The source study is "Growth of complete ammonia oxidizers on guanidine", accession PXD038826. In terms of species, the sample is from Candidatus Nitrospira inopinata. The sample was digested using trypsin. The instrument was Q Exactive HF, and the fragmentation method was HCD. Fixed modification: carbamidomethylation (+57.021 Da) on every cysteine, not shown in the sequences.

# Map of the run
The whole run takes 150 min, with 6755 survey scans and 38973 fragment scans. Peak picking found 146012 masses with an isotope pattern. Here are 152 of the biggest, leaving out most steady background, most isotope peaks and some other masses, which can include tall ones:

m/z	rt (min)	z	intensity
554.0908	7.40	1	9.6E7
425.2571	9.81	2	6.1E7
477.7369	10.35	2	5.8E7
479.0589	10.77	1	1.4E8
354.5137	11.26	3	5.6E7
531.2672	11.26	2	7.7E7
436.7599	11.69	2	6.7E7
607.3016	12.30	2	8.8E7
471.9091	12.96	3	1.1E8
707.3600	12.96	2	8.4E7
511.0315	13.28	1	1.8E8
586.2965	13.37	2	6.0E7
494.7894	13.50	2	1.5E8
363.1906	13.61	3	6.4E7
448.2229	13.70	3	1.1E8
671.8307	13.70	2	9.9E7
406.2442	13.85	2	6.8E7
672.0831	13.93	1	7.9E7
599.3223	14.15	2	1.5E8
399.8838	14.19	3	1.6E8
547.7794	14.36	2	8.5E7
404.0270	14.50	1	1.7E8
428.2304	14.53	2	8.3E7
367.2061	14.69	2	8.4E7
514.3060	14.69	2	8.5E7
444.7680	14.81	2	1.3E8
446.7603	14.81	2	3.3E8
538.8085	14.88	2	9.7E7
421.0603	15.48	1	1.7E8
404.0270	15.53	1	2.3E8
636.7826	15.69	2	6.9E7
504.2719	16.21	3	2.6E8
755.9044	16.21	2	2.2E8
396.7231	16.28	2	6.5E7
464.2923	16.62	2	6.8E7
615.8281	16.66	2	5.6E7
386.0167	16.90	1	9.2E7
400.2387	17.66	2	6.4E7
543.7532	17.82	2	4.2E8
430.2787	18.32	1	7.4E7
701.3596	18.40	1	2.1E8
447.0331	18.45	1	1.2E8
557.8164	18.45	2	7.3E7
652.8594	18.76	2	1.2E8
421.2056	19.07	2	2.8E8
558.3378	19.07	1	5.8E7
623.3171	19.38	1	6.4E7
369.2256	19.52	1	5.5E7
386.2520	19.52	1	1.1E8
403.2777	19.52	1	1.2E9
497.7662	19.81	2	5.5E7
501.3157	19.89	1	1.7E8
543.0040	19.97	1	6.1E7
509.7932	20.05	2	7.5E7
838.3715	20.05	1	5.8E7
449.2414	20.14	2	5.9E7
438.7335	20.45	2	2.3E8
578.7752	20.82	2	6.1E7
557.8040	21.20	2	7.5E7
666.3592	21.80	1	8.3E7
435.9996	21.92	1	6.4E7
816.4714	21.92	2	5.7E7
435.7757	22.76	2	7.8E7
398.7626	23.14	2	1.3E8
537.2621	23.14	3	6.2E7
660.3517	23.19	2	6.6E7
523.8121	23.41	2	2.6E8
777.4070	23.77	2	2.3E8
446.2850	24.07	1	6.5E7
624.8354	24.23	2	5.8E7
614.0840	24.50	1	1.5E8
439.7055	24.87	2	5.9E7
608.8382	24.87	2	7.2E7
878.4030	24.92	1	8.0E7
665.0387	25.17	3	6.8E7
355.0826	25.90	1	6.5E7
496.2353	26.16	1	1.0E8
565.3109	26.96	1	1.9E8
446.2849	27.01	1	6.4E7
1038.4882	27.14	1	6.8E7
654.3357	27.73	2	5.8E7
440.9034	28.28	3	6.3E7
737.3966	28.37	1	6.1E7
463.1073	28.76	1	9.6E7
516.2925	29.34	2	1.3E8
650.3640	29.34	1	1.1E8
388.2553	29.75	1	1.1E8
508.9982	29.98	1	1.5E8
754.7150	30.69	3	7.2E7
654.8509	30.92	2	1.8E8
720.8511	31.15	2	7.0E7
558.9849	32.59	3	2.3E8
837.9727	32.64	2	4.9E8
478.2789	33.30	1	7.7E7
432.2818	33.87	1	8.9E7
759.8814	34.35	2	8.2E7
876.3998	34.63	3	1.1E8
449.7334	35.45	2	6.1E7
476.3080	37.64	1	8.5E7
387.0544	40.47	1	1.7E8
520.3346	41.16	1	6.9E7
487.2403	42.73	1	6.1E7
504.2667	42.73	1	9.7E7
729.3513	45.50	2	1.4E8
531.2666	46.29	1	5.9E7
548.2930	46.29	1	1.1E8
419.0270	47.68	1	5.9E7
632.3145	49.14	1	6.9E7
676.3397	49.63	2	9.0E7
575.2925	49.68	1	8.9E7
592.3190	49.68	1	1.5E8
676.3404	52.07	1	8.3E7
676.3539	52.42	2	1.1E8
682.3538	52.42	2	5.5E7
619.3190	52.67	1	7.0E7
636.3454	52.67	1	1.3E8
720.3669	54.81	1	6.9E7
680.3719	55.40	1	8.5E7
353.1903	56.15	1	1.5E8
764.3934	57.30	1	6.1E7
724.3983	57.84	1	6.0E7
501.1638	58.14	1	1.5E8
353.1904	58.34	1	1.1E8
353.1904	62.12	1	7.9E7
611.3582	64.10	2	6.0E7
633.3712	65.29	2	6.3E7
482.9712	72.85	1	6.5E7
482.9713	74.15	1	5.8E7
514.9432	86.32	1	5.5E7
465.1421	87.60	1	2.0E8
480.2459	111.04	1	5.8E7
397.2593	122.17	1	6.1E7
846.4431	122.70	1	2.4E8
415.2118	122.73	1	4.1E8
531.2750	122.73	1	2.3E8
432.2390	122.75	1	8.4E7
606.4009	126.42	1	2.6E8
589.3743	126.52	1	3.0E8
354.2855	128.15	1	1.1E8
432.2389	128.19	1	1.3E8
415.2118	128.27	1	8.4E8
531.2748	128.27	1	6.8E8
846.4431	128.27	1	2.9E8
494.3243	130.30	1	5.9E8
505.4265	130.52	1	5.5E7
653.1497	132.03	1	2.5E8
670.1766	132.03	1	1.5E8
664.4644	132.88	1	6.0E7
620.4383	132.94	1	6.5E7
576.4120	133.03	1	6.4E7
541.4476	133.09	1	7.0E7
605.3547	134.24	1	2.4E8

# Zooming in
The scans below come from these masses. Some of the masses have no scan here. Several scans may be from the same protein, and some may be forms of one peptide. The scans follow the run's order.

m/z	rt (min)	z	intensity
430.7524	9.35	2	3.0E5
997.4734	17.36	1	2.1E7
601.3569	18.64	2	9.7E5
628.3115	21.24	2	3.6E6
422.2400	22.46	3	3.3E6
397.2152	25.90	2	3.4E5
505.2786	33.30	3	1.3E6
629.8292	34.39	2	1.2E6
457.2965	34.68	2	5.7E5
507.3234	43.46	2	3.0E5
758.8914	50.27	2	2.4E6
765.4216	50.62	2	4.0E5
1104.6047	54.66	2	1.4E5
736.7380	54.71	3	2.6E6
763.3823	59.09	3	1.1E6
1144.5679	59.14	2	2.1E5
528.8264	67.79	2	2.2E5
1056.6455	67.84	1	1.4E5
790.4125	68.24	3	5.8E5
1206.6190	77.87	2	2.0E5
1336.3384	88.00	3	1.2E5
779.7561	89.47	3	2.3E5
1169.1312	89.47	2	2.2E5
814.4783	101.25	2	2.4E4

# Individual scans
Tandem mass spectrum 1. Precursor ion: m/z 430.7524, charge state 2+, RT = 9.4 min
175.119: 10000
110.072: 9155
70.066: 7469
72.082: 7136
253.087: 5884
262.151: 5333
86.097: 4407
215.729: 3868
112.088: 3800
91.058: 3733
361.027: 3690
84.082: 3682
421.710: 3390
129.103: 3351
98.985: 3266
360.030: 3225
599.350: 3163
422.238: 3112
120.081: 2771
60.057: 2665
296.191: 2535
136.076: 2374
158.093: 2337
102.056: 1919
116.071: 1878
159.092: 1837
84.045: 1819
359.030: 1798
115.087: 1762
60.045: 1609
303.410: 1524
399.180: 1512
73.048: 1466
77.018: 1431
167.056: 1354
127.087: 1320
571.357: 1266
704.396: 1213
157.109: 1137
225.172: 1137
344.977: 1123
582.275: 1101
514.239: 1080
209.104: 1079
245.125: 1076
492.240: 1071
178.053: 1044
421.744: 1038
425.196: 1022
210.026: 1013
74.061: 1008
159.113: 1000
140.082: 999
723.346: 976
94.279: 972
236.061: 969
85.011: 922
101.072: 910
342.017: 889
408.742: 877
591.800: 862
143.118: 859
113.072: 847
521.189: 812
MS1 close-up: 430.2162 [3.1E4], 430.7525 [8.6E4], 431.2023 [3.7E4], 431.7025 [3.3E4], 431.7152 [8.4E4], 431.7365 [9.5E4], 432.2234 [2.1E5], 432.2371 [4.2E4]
Leading candidate: RLVTESR (0.65)
From: Coenzyme Q-binding protein COQ10 START domain-containing protein (NITINOP_2235, A0A0S4KS89, Candidatus Nitrospira), if the peptide is right
Peak identities: {"imm. S": 60.045, "imm. V": 72.082, "imm. T": 74.061, "imm. E-H2O": 84.045, "imm. L/I": 86.097, "imm. E": 102.056, "imm. R-NH3": 112.088, "y1-H2O": 157.109, "y1-NH3": 158.093, "y1": 175.119, "y2-NH3": 245.125, "y2": 262.151, "parent-H2O++": 421.744, "parent-NH3++": 422.238, "y4": 492.240, "a5": 571.357, "b5": 599.350, "y6": 704.396}

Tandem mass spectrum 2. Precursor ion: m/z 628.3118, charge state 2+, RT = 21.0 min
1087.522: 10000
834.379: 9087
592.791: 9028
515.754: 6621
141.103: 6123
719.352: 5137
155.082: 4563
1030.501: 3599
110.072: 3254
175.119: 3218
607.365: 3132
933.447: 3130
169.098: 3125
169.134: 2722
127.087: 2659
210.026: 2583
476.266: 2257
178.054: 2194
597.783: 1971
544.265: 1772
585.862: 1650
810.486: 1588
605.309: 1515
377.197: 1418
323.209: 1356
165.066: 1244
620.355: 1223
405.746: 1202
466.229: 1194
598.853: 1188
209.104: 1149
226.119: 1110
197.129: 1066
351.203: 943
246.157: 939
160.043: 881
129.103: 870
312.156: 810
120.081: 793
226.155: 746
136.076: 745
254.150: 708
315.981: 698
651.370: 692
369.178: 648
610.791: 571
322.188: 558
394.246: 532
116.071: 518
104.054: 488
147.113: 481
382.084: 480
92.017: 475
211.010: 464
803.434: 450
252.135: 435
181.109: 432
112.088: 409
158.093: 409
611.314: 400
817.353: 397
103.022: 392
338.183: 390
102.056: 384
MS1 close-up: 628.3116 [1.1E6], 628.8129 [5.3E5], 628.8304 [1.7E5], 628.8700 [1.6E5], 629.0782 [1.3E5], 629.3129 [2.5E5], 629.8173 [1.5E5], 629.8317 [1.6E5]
Leading candidate: APGPVDNEVMAR (0.99)
From: Pyruvate carboxylase, subunit B (pycB, A0A0S4KV09, Candidatus Nitrospira)
Peak identities: {"imm. E": 102.056, "imm. M": 104.054, "imm. R-NH3": 112.088, "int PG-CO": 127.087, "a2": 141.103, "int PG": 155.082, "y1-NH3": 158.093, "b2": 169.098, "int PV-CO": 169.134, "y1": 175.119, "int PV": 197.129, "b3": 226.119, "y2": 246.157, "int PGP": 252.135, "int GPV": 254.150, "int PVD": 312.156, "int PGPV": 351.203, "int GPVD": 369.178, "y3": 377.197, "int PGPVD": 466.229, "y4": 476.266, "y9++": 515.754, "y10++": 544.265, "y11++": 592.791, "y5": 605.309, "y6": 719.352, "y7-NH3": 817.353, "y7": 834.379, "y8": 933.447, "y9": 1030.501, "y10": 1087.522}

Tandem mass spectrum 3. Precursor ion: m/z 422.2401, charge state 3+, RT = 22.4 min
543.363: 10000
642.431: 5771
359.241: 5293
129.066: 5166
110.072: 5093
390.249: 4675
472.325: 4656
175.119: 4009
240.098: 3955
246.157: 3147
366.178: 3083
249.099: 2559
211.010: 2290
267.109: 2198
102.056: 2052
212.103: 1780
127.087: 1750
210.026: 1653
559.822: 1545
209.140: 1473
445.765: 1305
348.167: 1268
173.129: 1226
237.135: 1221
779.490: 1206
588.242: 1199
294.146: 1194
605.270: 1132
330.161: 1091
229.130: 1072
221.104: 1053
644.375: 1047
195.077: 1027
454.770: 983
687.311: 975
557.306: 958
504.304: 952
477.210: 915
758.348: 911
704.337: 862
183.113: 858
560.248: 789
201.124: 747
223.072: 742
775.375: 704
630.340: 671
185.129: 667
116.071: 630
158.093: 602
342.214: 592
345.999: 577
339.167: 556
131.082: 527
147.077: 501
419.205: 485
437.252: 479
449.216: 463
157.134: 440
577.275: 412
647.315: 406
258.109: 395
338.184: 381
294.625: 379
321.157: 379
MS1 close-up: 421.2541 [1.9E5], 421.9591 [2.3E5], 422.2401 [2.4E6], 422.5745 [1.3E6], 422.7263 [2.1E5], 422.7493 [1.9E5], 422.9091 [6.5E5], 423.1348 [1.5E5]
Leading candidate: EQVEHVALLAR (0.99)
From: Aspartyl/glutamyl-tRNA(Asn/Gln) amidotransferase subunit C (gatC, A0A0S4KSB3, Candidatus Nitrospira)
Peak identities: {"a1": 102.056, "imm. H": 110.072, "int AL-CO": 157.134, "y1-NH3": 158.093, "y1": 175.119, "int AL": 185.129, "int HV-CO": 209.140, "y2-NH3": 229.130, "int HV": 237.135, "b2-H2O": 240.098, "y2": 246.157, "int EH-H2O": 249.099, "b2": 258.109, "int EH": 267.109, "b3-H2O": 339.167, "y3-NH3": 342.214, "int VEH-H2O": 348.167, "y3": 359.241, "int VEH": 366.178, "y7++": 390.249, "y8-H2O++": 445.765, "y8++": 454.770, "y4": 472.325, "y9++": 504.304, "y5": 543.363, "y10-NH3++": 559.822, "b5-H2O": 605.270, "y6": 642.431, "b6-H2O": 704.337, "b7-H2O": 775.375, "y7": 779.490}

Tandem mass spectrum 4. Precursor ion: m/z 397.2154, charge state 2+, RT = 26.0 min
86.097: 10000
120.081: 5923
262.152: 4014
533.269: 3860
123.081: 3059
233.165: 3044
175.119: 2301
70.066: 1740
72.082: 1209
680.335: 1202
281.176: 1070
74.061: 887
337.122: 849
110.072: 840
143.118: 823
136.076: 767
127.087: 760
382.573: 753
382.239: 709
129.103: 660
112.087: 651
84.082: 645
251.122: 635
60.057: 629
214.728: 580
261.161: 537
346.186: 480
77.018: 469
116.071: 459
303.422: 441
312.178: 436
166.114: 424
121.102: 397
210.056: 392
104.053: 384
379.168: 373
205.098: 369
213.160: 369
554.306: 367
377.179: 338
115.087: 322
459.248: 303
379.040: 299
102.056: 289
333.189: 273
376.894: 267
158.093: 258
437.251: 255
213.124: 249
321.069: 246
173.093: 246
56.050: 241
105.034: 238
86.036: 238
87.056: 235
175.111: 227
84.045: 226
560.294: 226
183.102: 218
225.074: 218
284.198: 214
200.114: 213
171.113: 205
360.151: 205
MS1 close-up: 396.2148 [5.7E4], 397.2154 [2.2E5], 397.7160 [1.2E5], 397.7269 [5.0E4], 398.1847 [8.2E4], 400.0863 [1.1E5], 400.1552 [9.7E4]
Leading candidate: LFGVDSR (0.95)
From: Putative ABC-type transport system, ATP binding component (NITINOP_0654, A0A0S4KQJ9, Candidatus Nitrospira)
Peak identities: {"imm. V": 72.082, "imm. L/I": 86.097, "imm. R-NH3": 112.087, "imm. F": 120.081, "y1-NH3": 158.093, "y1": 175.119, "int FG": 205.098, "a2": 233.165, "b2": 261.161, "y2": 262.152, "y3-NH3": 360.151, "y3": 377.179, "y5": 533.269, "y6": 680.335}

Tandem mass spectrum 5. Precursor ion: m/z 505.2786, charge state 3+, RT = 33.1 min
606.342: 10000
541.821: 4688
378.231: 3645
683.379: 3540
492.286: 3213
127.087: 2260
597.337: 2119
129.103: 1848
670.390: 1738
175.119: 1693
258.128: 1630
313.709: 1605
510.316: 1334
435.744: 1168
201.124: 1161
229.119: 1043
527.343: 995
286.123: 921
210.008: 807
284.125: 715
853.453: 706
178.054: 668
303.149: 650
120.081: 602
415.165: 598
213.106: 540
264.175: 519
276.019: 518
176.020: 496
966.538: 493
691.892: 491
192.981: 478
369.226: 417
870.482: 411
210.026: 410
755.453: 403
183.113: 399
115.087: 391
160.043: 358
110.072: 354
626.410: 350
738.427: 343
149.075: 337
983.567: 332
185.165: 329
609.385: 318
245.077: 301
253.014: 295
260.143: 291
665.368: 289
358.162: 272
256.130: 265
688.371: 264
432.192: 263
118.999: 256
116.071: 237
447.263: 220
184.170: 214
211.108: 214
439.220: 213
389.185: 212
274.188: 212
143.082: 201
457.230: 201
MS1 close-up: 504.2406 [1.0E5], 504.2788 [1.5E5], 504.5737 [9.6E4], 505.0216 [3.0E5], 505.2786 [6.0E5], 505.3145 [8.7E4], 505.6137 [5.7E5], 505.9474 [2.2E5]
Leading candidate: MK[+43.0058]EVLDEVPRVR (0.65); [+43.0058]-MKEVLDEVPRVR (0.25)
Localization is not certain.
From: Pyruvate carboxylase, subunit B (pycB, A0A0S4KV09, Candidatus Nitrospira)
Peak identities for the leading candidate: {"y1": 175.119, "int EV-CO": 201.124, "int EV-H2O": 211.108, "int EV": 229.119, "int DE": 245.077, "y4++": 264.175, "y2": 274.188, "b2-NH3": 286.123, "b2": 303.149, "y5++": 313.709, "int LDE": 358.162, "y6-H2O++": 369.226, "y6++": 378.231, "b3-NH3": 415.165, "b3": 432.192, "y7++": 435.744, "int EVLD": 457.230, "y8++": 492.286, "y4-NH3": 510.316, "y4": 527.343, "y9++": 541.821, "y10-H2O++": 597.337, "y10++": 606.342, "y5-NH3": 609.385, "y5": 626.410, "y11-NH3++": 683.379, "y11++": 691.892, "y6-NH3": 738.427, "y6": 755.453, "y7-NH3": 853.453, "y7": 870.482, "y8-NH3": 966.538, "y8": 983.567}

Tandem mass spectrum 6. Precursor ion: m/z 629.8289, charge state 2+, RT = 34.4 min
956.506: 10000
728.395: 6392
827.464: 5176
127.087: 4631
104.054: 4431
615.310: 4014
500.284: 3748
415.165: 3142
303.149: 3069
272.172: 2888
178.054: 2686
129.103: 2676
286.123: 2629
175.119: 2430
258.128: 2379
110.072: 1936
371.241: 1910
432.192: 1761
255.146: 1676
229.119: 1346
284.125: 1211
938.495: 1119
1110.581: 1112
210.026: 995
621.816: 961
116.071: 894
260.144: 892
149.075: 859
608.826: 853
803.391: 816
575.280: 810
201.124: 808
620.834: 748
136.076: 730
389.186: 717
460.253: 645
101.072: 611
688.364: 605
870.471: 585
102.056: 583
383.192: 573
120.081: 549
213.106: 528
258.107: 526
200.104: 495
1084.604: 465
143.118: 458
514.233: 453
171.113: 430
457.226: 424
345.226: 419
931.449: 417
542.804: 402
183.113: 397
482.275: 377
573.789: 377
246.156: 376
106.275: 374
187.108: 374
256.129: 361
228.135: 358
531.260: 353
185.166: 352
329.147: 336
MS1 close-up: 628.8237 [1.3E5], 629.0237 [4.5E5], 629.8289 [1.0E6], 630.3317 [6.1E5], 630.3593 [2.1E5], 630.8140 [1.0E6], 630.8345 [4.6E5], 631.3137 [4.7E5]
Leading candidate: [+43.0058]-MKEVLDEVPR (0.75); MK[+43.0058]EVLDEVPR (0.15)
Localization is not certain.
From: Pyruvate carboxylase, subunit B (pycB, A0A0S4KV09, Candidatus Nitrospira)
Peak identities for the leading candidate: {"imm. E": 102.056, "imm. M": 104.054, "y1": 175.119, "int EV-CO": 201.124, "int EV": 229.119, "y2-NH3": 255.146, "y2": 272.172, "b2-NH3": 286.123, "b2": 303.149, "y3": 371.241, "b3-NH3": 415.165, "b3": 432.192, "y4-H2O": 482.275, "y4": 500.284, "b4-NH3": 514.233, "b4": 531.260, "y9++": 542.804, "y5": 615.310, "y6": 728.395, "y7": 827.464, "y8-H2O": 938.495, "y8": 956.506, "y9": 1084.604}

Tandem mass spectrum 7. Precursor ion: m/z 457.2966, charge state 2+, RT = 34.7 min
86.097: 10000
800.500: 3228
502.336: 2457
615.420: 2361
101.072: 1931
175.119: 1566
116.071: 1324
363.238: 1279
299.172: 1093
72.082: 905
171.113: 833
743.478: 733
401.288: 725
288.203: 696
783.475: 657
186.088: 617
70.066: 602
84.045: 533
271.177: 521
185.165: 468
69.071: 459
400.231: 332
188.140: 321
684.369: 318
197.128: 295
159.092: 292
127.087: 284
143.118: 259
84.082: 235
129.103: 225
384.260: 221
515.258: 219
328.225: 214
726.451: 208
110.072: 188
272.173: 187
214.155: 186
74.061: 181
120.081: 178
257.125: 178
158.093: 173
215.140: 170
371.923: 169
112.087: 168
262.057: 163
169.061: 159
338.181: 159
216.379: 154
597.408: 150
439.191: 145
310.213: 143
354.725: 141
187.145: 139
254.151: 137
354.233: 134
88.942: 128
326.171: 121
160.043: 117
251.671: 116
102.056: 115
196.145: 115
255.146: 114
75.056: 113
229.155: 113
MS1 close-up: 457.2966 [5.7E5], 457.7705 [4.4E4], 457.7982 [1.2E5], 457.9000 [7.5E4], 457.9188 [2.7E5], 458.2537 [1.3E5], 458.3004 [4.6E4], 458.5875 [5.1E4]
Leading candidate: IGQLTLLR (0.99)
From: Chlorite dismutase (NITINOP_1797, A0A0S4KWI9, Candidatus Nitrospira)
Peak identities: {"imm. T": 74.061, "imm. Q-NH3": 84.045, "imm. L/I": 86.097, "imm. Q": 101.072, "imm. R-NH3": 112.087, "a2": 143.118, "y1-NH3": 158.093, "b2": 171.113, "y1": 175.119, "int GQ": 186.088, "int LT-CO": 187.145, "int LT-H2O": 197.128, "int LT": 215.140, "y4++": 251.671, "a3": 271.177, "y2": 288.203, "b3": 299.172, "int LTL-H2O": 310.213, "int LTL": 328.225, "y6-H2O++": 363.238, "y3-NH3": 384.260, "y3": 401.288, "y4": 502.336, "y5-H2O": 597.408, "y5": 615.420, "y6-NH3": 726.451, "y6": 743.478, "y7-NH3": 783.475, "y7": 800.500}

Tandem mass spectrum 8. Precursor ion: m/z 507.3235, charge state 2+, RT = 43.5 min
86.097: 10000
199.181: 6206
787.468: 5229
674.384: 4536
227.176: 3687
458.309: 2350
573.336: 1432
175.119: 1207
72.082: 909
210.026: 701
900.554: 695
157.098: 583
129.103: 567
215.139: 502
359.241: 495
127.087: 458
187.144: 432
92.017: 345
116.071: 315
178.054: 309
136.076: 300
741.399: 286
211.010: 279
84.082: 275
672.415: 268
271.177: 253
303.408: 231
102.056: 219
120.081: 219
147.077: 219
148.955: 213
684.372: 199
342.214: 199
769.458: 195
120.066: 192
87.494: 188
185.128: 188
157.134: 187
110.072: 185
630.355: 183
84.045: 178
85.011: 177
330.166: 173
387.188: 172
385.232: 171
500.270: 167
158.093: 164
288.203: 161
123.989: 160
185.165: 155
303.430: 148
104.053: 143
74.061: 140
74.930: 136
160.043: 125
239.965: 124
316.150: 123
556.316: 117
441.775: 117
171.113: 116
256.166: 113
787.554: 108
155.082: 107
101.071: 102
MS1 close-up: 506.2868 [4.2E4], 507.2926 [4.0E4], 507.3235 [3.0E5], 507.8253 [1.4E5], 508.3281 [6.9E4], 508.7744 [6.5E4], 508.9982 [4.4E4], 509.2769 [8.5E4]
Leading candidate: LLITDVALR (0.99)
From: Pyruvate carboxylase, subunit B (pycB, A0A0S4KV09, Candidatus Nitrospira)
Peak identities: {"imm. V": 72.082, "imm. T": 74.061, "imm. L/I": 86.097, "int AL-CO": 157.134, "y1-NH3": 158.093, "int VA": 171.113, "y1": 175.119, "int AL": 185.128, "int IT-CO": 187.144, "a2": 199.181, "int IT": 215.139, "b2": 227.176, "y2-NH3": 271.177, "y2": 288.203, "int TDV": 316.150, "int ITD": 330.166, "y3-NH3": 342.214, "y3": 359.241, "y7-H2O++": 385.232, "int TDVA": 387.188, "y8-H2O++": 441.775, "y4": 458.309, "y5": 573.336, "y6": 674.384, "y7-H2O": 769.458, "y7": 787.468, "y8": 900.554}

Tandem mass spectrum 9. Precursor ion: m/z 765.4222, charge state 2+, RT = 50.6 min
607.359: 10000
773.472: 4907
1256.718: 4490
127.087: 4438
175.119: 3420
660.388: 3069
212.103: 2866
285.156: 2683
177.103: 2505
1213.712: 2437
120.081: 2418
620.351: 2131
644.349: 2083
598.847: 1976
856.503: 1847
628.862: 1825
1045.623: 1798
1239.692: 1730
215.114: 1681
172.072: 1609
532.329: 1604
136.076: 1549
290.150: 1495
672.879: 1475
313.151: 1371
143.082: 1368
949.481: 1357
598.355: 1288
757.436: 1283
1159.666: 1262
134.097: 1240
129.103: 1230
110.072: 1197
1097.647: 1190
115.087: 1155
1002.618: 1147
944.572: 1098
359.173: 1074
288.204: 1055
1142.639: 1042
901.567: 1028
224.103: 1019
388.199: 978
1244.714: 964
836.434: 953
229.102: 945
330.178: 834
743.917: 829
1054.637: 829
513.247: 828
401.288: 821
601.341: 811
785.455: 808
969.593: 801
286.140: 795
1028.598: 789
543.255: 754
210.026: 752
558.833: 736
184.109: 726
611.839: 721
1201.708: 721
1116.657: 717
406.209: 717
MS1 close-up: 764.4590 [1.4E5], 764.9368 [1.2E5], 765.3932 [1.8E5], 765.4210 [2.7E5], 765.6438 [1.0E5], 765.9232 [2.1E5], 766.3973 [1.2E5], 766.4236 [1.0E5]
Leading candidate: AAMPNTK[+43.0058]LQMLLR (0.90)
From: Pyruvate carboxylase, subunit B (pycB, A0A0S4KV09, Candidatus Nitrospira)
Peak identities: {"a2": 115.087, "b2": 143.082, "y1": 175.119, "y2": 288.204, "int PNT": 313.151, "y3": 401.288, "y4": 532.329, "y10-NH3++": 620.351, "y10++": 628.862, "y5": 660.388, "y6": 773.472, "y7": 944.572, "y8-NH3": 1028.598, "y8": 1045.623, "y9-NH3": 1142.639, "y9": 1159.666, "y10-NH3": 1239.692, "y10": 1256.718}

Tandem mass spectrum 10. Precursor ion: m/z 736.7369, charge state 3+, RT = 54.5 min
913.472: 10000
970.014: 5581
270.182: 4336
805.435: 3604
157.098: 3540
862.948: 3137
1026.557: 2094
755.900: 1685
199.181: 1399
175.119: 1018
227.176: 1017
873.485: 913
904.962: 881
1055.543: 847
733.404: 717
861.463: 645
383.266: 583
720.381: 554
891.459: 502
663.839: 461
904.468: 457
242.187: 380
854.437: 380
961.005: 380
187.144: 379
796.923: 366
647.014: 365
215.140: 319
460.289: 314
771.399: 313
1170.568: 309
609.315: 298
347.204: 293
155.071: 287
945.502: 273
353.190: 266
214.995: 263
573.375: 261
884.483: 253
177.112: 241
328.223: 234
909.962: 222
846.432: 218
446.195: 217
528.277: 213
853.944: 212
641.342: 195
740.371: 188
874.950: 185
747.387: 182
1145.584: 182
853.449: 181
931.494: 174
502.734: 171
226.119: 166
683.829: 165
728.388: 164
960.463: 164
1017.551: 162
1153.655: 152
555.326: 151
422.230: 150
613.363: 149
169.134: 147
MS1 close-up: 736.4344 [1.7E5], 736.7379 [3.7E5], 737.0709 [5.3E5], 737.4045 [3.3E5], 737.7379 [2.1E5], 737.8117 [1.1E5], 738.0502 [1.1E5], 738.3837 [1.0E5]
Leading candidate: [+43.0058]-LLITDVALRDGHQCLLATR (0.85)
From: Pyruvate carboxylase, subunit B (pycB, A0A0S4KV09, Candidatus Nitrospira)
Peak identities: {"b1": 157.098, "y1": 175.119, "int IT-CO": 187.144, "int LI-CO": 199.181, "int IT": 215.140, "int LI": 227.176, "a2": 242.187, "b2": 270.182, "int LIT": 328.223, "y3": 347.204, "b3": 383.266, "y7-H2O++": 422.230, "y4": 460.289, "y9++": 528.277, "y5": 573.375, "y16+++": 609.315, "y17+++": 647.014, "y11++": 663.839, "y12++": 720.381, "y6": 733.404, "y13-NH3++": 747.387, "y13++": 755.900, "y14-NH3++": 796.923, "y14++": 805.435, "y15-H2O++": 853.944, "y15-NH3++": 854.437, "y7": 861.463, "y15++": 862.948, "y16-H2O++": 904.468, "y16-NH3++": 904.962, "y16++": 913.472, "y17-H2O++": 961.005, "y17++": 970.014, "b18++": 1017.551, "y18++": 1026.557, "y9": 1055.543, "b10": 1153.655, "y10": 1170.568}

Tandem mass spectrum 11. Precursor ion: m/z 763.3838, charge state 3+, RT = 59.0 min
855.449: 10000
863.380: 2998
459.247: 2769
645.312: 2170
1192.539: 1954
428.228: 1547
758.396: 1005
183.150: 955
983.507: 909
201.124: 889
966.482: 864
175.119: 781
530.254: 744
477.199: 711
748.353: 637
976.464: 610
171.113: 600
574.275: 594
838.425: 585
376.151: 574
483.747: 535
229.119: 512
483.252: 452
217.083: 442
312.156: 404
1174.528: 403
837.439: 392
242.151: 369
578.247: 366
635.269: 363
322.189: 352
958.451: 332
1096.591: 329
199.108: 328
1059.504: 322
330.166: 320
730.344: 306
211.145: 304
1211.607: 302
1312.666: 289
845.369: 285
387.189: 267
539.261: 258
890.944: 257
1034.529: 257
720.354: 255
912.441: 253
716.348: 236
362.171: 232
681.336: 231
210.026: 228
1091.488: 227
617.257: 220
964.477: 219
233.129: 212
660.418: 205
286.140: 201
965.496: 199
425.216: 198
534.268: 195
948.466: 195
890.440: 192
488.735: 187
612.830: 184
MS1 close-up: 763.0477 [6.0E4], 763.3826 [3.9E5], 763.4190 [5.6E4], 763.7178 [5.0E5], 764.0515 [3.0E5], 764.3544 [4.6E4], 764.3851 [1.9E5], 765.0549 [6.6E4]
Leading candidate: TPYDTGLDLTDLQPIADHFR (0.95)
From: Pyruvate carboxylase, subunit B (pycB, A0A0S4KV09, Candidatus Nitrospira)
Peak identities: {"a2": 171.113, "y1": 175.119, "int PI-CO": 183.150, "b2": 199.108, "int LD-CO": 201.124, "int PI": 211.145, "int DT": 217.083, "int LD": 229.119, "int LQ": 242.151, "int GLD": 286.140, "int DLT-H2O": 312.156, "y2": 322.189, "int DLT": 330.166, "b3": 362.171, "int PYD": 376.151, "int DTGL": 387.189, "y7++": 428.228, "y3": 459.247, "b4": 477.199, "y8-H2O++": 483.252, "y8-NH3++": 483.747, "int PIADH": 534.268, "y4": 574.275, "b5": 578.247, "b6-H2O": 617.257, "b6": 635.269, "y5": 645.312, "int PIADHF": 681.336, "a7": 720.354, "b7-H2O": 730.344, "b7": 748.353, "y6": 758.396, "y7-H2O": 837.439, "y7-NH3": 838.425, "b8-H2O": 845.369, "y7": 855.449, "b8": 863.380, "a9": 948.466, "b9-H2O": 958.451, "y8-H2O": 965.496, "y8-NH3": 966.482, "b9": 976.464, "y8": 983.507, "b10-H2O": 1059.504, "y9": 1096.591, "b11-H2O": 1174.528, "b11": 1192.539, "y11": 1312.666}

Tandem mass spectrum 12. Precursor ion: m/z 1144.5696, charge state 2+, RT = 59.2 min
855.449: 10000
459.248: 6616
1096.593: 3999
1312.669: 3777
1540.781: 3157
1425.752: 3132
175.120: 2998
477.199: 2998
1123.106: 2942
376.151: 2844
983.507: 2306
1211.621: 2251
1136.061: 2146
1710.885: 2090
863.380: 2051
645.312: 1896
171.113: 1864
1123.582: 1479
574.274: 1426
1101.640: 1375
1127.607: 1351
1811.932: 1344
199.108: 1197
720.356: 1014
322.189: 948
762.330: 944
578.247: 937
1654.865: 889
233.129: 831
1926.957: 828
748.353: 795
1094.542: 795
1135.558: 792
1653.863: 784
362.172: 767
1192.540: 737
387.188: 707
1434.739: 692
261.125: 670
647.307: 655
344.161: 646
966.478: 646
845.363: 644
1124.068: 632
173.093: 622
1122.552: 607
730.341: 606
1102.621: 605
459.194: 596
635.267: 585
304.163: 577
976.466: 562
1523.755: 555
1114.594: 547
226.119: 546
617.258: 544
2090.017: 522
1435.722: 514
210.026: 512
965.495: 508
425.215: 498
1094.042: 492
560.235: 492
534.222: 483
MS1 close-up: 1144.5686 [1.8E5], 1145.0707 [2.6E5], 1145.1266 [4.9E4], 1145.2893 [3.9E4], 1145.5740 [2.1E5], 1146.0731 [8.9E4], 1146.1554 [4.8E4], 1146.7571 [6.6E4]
Same neutral mass as scan 11, at another charge and at about the same time. Shared peaks include scan 11's y2, y3, y4, y5, y7, y8, y9 and y11.
Leading candidate: TPYDTGLDLTDLQPIADHFR (0.99)
From: Pyruvate carboxylase, subunit B (pycB, A0A0S4KV09, Candidatus Nitrospira)
Peak identities: {"a2": 171.113, "y1": 175.120, "b2": 199.108, "int QP": 226.119, "int PY-CO": 233.129, "int PY": 261.125, "y2": 322.189, "b3-H2O": 344.161, "b3": 362.172, "int PYD": 376.151, "int DTGL": 387.188, "b4-H2O": 459.194, "y3": 459.248, "b4": 477.199, "int PYDTG": 534.222, "b5-H2O": 560.235, "y4": 574.274, "b5": 578.247, "b6-H2O": 617.258, "b6": 635.267, "y5": 645.312, "int PYDTGL": 647.307, "a7": 720.356, "b7-H2O": 730.341, "b7": 748.353, "b8-H2O": 845.363, "y7": 855.449, "b8": 863.380, "y8-H2O": 965.495, "y8-NH3": 966.478, "b9": 976.466, "y8": 983.507, "y19++": 1094.042, "y19++ iso1": 1094.542, "y9": 1096.593, "parent-H2O++": 1135.558, "parent-NH3++": 1136.061, "b11": 1192.540, "y10": 1211.621, "y11": 1312.669, "y12": 1425.752, "y13-NH3": 1523.755, "y13": 1540.781, "y14": 1653.863, "y14 iso1": 1654.865, "y15": 1710.885, "y16": 1811.932, "y17": 1926.957, "y18": 2090.017}

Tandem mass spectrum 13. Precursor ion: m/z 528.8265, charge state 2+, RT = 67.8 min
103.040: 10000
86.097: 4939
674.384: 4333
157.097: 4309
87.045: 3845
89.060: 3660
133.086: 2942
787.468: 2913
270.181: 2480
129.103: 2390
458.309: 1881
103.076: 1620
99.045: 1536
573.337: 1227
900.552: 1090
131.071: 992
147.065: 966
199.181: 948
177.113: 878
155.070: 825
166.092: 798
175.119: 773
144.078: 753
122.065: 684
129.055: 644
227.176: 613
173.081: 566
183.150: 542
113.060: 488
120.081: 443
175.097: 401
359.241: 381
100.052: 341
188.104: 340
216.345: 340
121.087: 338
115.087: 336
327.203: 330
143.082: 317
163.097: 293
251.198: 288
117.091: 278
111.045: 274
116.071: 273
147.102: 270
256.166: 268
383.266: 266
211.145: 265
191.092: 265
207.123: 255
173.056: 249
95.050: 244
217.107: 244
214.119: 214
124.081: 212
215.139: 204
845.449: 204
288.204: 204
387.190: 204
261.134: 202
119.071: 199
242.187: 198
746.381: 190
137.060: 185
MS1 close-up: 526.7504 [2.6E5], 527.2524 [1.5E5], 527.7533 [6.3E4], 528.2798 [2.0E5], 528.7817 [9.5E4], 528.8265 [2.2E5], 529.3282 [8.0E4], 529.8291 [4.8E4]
Against scan 8, this peptide measures about 43.01 Da heavier. Shared peaks include that scan's y1, y2, y3, y4, y5, y6, y7 and y8. Moved by the same mass: scan 8's b2 to 270.181.
Leading candidate: [+43.0058]-LLITDVALR (0.90)
From: Pyruvate carboxylase, subunit B (pycB, A0A0S4KV09, Candidatus Nitrospira)
Peak identities: {"imm. L/I": 86.097, "a1": 129.103, "b1": 157.097, "y1": 175.119, "a2": 242.187, "b2": 270.181, "y2": 288.204, "y3": 359.241, "b3": 383.266, "int TDVA": 387.190, "y4": 458.309, "y5": 573.337, "y6": 674.384, "y7": 787.468, "y8": 900.552}

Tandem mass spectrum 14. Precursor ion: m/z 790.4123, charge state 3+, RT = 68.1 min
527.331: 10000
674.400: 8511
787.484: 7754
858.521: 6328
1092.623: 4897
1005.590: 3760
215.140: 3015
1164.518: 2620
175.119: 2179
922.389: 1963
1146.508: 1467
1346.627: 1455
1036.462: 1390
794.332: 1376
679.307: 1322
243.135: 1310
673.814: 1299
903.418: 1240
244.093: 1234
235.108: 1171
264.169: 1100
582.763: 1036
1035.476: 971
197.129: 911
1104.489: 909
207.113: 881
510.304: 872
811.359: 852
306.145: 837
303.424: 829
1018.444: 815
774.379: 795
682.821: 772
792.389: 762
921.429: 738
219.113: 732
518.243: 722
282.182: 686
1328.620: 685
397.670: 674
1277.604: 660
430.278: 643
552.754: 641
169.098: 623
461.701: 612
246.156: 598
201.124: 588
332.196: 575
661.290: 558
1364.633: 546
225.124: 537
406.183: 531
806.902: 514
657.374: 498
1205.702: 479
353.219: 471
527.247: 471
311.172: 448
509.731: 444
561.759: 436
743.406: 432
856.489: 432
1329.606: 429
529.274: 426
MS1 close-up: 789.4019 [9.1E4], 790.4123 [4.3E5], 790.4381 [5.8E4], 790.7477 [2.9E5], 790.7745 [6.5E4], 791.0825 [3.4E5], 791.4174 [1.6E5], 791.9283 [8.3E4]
Leading candidate: ELPDHSLEDQLSFALFPAIAR (0.99)
From: Pyruvate carboxylase, subunit B (pycB, A0A0S4KV09, Candidatus Nitrospira)
Peak identities: {"int PA": 169.098, "y1": 175.119, "int SL": 201.124, "int SF-CO": 207.113, "a2": 215.140, "int FA": 219.113, "b2-H2O": 225.124, "int SF": 235.108, "b2": 243.135, "int DQ": 244.093, "y2": 246.156, "y5++": 264.169, "int PAI": 282.182, "int SFA": 306.145, "int FAL": 332.196, "int PAIA": 353.219, "y4": 430.278, "b9-H2O++": 509.731, "y5-NH3": 510.304, "y5": 527.331, "b10++": 582.763, "y6-NH3": 657.374, "b6-H2O": 661.290, "b12-H2O++": 673.814, "y6": 674.400, "b6": 679.307, "b12++": 682.821, "b7-H2O": 774.379, "y7": 787.484, "b7": 792.389, "y8": 858.521, "b8-H2O": 903.418, "b8": 921.429, "y9": 1005.590, "b9-H2O": 1018.444, "b9": 1036.462, "y10": 1092.623, "b10-H2O": 1146.508, "b10": 1164.518, "y11": 1205.702, "b11": 1277.604, "b12-H2O": 1346.627, "b12": 1364.633}

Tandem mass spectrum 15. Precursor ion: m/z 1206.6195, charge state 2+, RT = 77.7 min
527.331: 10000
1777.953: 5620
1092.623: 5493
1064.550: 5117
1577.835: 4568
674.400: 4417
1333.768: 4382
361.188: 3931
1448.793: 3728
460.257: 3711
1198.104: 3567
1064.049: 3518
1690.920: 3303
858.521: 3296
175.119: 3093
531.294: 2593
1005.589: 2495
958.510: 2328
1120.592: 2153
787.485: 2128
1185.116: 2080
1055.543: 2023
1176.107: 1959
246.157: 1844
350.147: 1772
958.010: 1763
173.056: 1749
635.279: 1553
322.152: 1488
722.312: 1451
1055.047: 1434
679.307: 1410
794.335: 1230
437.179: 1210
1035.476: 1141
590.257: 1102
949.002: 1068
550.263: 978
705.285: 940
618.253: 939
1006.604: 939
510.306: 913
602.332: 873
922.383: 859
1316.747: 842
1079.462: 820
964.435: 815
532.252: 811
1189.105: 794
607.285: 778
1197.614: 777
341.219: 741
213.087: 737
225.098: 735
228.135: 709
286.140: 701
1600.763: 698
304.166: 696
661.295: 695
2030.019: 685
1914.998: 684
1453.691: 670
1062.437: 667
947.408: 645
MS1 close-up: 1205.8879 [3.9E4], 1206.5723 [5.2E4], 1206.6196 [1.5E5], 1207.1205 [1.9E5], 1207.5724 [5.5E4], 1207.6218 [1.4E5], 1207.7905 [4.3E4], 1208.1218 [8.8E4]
Compared with scan 14, this peptide measures about 43.01 Da heavier. Recurring here: scan 14's y1, y2, y5, y6, y7, y8, y9 and y10. Moved by the same mass: scan 14's b2 to 286.140, b6 to 722.312, b8 to 964.435, b9 to 1079.462.
Leading candidate: [+43.0058]-ELPDHSLEDQLSFALFPAIAR (0.90)
From: Pyruvate carboxylase, subunit B (pycB, A0A0S4KV09, Candidatus Nitrospira)
Peak identities: {"b1": 173.056, "y1": 175.119, "int PD": 213.087, "int HS": 225.098, "y2": 246.157, "b2": 286.140, "int PDH": 350.147, "int PDHS": 437.179, "y5-NH3": 510.306, "y5": 527.331, "int PDHSL": 550.263, "a5": 607.285, "b5": 635.279, "y6": 674.400, "int PDHSLE": 679.307, "b6": 722.312, "y7": 787.485, "y8": 858.521, "y17-H2O++": 949.002, "y17++": 958.010, "y17++ iso1": 958.510, "b8": 964.435, "y9": 1005.589, "y19-H2O++": 1055.047, "y19-NH3++": 1055.543, "y19++": 1064.049, "y19++ iso1": 1064.550, "b9": 1079.462, "y10": 1092.623, "y20++": 1120.592, "parent-H2O++": 1197.614, "parent-NH3++": 1198.104, "y12-NH3": 1316.747, "y12": 1333.768, "y13": 1448.793, "y14": 1577.835, "y15": 1690.920, "y16": 1777.953, "y17": 1914.998}

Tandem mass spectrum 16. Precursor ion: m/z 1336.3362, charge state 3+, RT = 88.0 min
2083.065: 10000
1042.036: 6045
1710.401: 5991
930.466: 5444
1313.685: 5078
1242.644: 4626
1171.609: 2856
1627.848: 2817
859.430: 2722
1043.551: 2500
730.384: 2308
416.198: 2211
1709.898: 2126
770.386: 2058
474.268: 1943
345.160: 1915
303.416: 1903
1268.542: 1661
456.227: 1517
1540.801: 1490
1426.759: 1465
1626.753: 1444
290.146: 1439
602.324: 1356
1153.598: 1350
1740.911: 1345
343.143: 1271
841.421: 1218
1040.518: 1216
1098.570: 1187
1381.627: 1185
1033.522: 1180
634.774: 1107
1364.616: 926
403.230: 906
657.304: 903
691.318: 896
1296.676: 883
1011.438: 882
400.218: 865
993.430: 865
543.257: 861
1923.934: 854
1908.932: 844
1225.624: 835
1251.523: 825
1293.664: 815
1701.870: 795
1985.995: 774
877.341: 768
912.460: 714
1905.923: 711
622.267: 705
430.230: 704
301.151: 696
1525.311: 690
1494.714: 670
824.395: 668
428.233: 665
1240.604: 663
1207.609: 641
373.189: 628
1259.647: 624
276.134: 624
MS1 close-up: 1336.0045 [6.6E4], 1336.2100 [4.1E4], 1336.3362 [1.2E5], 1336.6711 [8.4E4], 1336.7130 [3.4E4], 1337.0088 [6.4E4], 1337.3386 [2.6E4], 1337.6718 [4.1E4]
Leading candidate: QFESDFTGVDAAILTSQIPGGMLSNLAAQLAEQQALDR isolated at M+1 (0.98)
From: Pyruvate carboxylase, subunit B (pycB, A0A0S4KV09, Candidatus Nitrospira)
Peak identities: {"b2": 276.134, "y2": 290.146, "int PGGM": 343.143, "y3": 403.230, "int LTSQ": 430.230, "int PGGML": 456.227, "y4": 474.268, "int PGGMLS": 543.257, "y5": 602.324, "y6": 730.384, "y7-H2O": 841.421, "y7": 859.430, "y8-H2O": 912.460, "y8": 930.466, "b9-H2O": 993.430, "b9": 1011.438, "y20-NH3++": 1033.522, "y20++": 1042.036, "y9": 1043.551, "y21++": 1098.570, "y10-H2O": 1153.598, "y10": 1171.609, "y11-NH3": 1225.624, "y11": 1242.644, "b12-NH3": 1251.523, "b12": 1268.542, "y12": 1313.685, "b13-NH3": 1364.616, "b13": 1381.627, "y13": 1426.759, "b14": 1494.714, "y14": 1540.801, "y15": 1627.848, "y16": 1740.911, "b18-H2O": 1905.923, "b18": 1923.934, "y19": 1985.995, "y20": 2083.065}

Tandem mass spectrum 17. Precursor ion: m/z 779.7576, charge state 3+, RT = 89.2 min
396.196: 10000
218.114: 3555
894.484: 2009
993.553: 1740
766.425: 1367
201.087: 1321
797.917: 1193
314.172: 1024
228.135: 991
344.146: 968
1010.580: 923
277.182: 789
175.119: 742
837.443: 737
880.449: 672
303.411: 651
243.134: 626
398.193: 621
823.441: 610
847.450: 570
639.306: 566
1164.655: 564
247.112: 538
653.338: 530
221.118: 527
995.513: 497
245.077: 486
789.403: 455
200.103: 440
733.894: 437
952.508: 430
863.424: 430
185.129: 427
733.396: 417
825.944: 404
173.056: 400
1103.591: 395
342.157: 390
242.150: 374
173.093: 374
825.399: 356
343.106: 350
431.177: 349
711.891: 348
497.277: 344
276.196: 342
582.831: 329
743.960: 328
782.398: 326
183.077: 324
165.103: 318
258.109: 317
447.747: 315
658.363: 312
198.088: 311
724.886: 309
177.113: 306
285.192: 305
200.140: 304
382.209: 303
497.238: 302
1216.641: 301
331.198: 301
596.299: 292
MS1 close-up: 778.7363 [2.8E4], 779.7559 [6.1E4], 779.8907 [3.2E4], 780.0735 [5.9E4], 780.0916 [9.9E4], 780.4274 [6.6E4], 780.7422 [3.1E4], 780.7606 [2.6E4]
Leading candidate: FGHPTLIGAVK[+43.0058]SVDEVIEALAQ (0.90)
From: Chlorite dismutase (NITINOP_1797, A0A0S4KWI9, Candidatus Nitrospira)
Peak identities: {"y2-H2O": 200.103, "y2-NH3": 201.087, "y2": 218.114, "int GAV": 228.135, "int IGA": 242.150, "y3-NH3": 314.172, "y3": 331.198, "b3": 342.157, "int VDE": 344.146, "int SVDE": 431.177, "b9++": 447.747, "b10++": 497.277, "b11++": 582.831, "b6": 653.338, "b14-NH3++": 724.886, "b14++": 733.396, "b14++ iso1": 733.894, "b7": 766.425, "b15-NH3++": 789.403, "b15++": 797.917, "b8": 823.441, "b16++": 847.450, "b9": 894.484, "b10": 993.553, "b19-NH3++": 995.513, "b11": 1164.655}

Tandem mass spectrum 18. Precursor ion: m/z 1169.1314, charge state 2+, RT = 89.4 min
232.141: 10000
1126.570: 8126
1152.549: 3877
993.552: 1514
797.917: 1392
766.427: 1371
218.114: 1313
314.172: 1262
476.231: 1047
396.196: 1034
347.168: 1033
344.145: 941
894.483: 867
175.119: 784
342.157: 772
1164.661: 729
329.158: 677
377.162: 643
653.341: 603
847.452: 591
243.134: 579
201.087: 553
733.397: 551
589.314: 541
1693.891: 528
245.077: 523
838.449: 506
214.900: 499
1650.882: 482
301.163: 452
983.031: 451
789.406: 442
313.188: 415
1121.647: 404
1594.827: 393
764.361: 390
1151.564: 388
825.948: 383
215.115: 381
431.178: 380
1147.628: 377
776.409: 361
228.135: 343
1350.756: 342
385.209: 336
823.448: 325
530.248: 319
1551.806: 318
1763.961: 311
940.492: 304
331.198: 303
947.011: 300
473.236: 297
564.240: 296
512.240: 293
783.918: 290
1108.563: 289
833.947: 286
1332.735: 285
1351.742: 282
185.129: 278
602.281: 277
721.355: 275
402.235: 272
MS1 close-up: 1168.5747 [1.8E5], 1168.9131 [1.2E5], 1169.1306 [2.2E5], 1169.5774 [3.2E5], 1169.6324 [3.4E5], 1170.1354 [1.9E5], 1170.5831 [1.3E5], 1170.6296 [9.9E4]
Same neutral mass as scan 17, at another charge and at about the same time. The peaks in common include that scan's b9, b10, b11, b14++, b15++, b16++, y2 and y3.
Leading candidate: FGHPTLIGAVK[+43.0058]SVDEVIEALAQ (0.90)
From: Chlorite dismutase (NITINOP_1797, A0A0S4KWI9, Candidatus Nitrospira)
Peak identities: {"y2-NH3": 201.087, "y2": 218.114, "int GAV": 228.135, "y3-H2O": 313.188, "y3-NH3": 314.172, "y3": 331.198, "b3": 342.157, "int VDE": 344.145, "y4-NH3": 385.209, "y4": 402.235, "int SVDE": 431.178, "int K[+43.0058]SVD": 473.236, "b6": 653.341, "b14++": 733.397, "b7": 766.427, "b15-NH3++": 789.406, "b15++": 797.917, "b8": 823.448, "b16-H2O++": 838.449, "b16++": 847.452, "b9": 894.483, "b10": 993.552, "b11-NH3": 1147.628, "b11": 1164.661, "b13-H2O": 1332.735, "b13": 1350.756, "b15": 1594.827, "b16": 1693.891}

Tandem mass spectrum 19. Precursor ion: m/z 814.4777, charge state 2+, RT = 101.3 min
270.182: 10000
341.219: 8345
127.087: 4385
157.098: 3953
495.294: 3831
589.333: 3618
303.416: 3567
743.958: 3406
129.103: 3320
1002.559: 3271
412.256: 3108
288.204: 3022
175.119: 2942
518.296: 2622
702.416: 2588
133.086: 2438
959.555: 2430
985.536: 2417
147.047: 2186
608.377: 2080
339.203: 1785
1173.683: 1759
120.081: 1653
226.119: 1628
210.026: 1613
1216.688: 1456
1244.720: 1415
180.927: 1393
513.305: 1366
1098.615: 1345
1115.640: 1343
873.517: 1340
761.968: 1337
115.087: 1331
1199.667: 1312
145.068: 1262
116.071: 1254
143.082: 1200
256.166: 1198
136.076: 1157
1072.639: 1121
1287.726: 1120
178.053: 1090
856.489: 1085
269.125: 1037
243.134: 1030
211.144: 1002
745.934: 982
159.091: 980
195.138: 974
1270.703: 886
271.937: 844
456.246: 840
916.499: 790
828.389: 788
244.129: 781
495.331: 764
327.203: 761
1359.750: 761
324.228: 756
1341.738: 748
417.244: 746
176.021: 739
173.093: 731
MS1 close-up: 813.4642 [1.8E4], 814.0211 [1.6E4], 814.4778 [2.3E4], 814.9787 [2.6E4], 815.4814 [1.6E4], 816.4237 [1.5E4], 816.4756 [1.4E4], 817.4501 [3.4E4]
Leading candidate: unknown

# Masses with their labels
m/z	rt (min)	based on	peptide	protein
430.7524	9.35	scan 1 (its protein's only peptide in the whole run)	RLVTESR (uncertain)	Coenzyme Q-binding protein COQ10 START domain-containing protein (A0A0S4KS89), if the peptide is right (rests on one peptide)
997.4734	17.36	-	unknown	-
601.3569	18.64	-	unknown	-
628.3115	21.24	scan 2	APGPVDNEVMAR	pycB
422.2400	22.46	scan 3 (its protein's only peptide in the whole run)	EQVEHVALLAR	gatC (rests on one peptide)
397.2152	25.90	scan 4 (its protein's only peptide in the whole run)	LFGVDSR	Putative ABC-type transport system, ATP binding component (A0A0S4KQJ9) (rests on one peptide)
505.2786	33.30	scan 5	MK[+43.0058]EVLDEVPRVR (site uncertain)	pycB
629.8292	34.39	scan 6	[+43.0058]-MKEVLDEVPR (site uncertain)	pycB
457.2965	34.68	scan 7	IGQLTLLR	Chlorite dismutase (A0A0S4KWI9)
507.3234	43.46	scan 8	LLITDVALR	pycB
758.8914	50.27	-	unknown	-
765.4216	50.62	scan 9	AAMPNTK[+43.0058]LQMLLR	pycB
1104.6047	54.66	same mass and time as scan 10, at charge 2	[+43.0058]-LLITDVALRDGHQCLLATR	pycB
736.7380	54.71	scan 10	[+43.0058]-LLITDVALRDGHQCLLATR	pycB
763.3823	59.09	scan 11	TPYDTGLDLTDLQPIADHFR	pycB
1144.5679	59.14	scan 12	TPYDTGLDLTDLQPIADHFR	pycB
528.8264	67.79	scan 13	[+43.0058]-LLITDVALR	pycB
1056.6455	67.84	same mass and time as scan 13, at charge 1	[+43.0058]-LLITDVALR	pycB
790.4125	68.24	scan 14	ELPDHSLEDQLSFALFPAIAR	pycB
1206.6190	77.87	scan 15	[+43.0058]-ELPDHSLEDQLSFALFPAIAR	pycB
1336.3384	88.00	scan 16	QFESDFTGVDAAILTSQIPGGMLSNLAAQLAEQQALDR isolated at M+1	pycB
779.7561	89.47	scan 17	FGHPTLIGAVK[+43.0058]SVDEVIEALAQ	Chlorite dismutase (A0A0S4KWI9)
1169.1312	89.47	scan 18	FGHPTLIGAVK[+43.0058]SVDEVIEALAQ	Chlorite dismutase (A0A0S4KWI9)
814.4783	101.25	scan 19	unknown	-

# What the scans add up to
- Scans 2, 5, 6, 8, 9, 10, 11, 12, 13, 14, 15 and 16: 9 peptides of Pyruvate carboxylase, subunit B (pycB, A0A0S4KV09, Candidatus Nitrospira). These scans cover residues 45-63, 112-124, 293-312, 320-369, 417-428 and 454-474 of its 649 residues.
- Scans 7, 17 and 18: 2 peptides of Chlorite dismutase (NITINOP_1797, A0A0S4KWI9, Candidatus Nitrospira). These scans cover residues 62-69 and 245-266 of its 266 residues.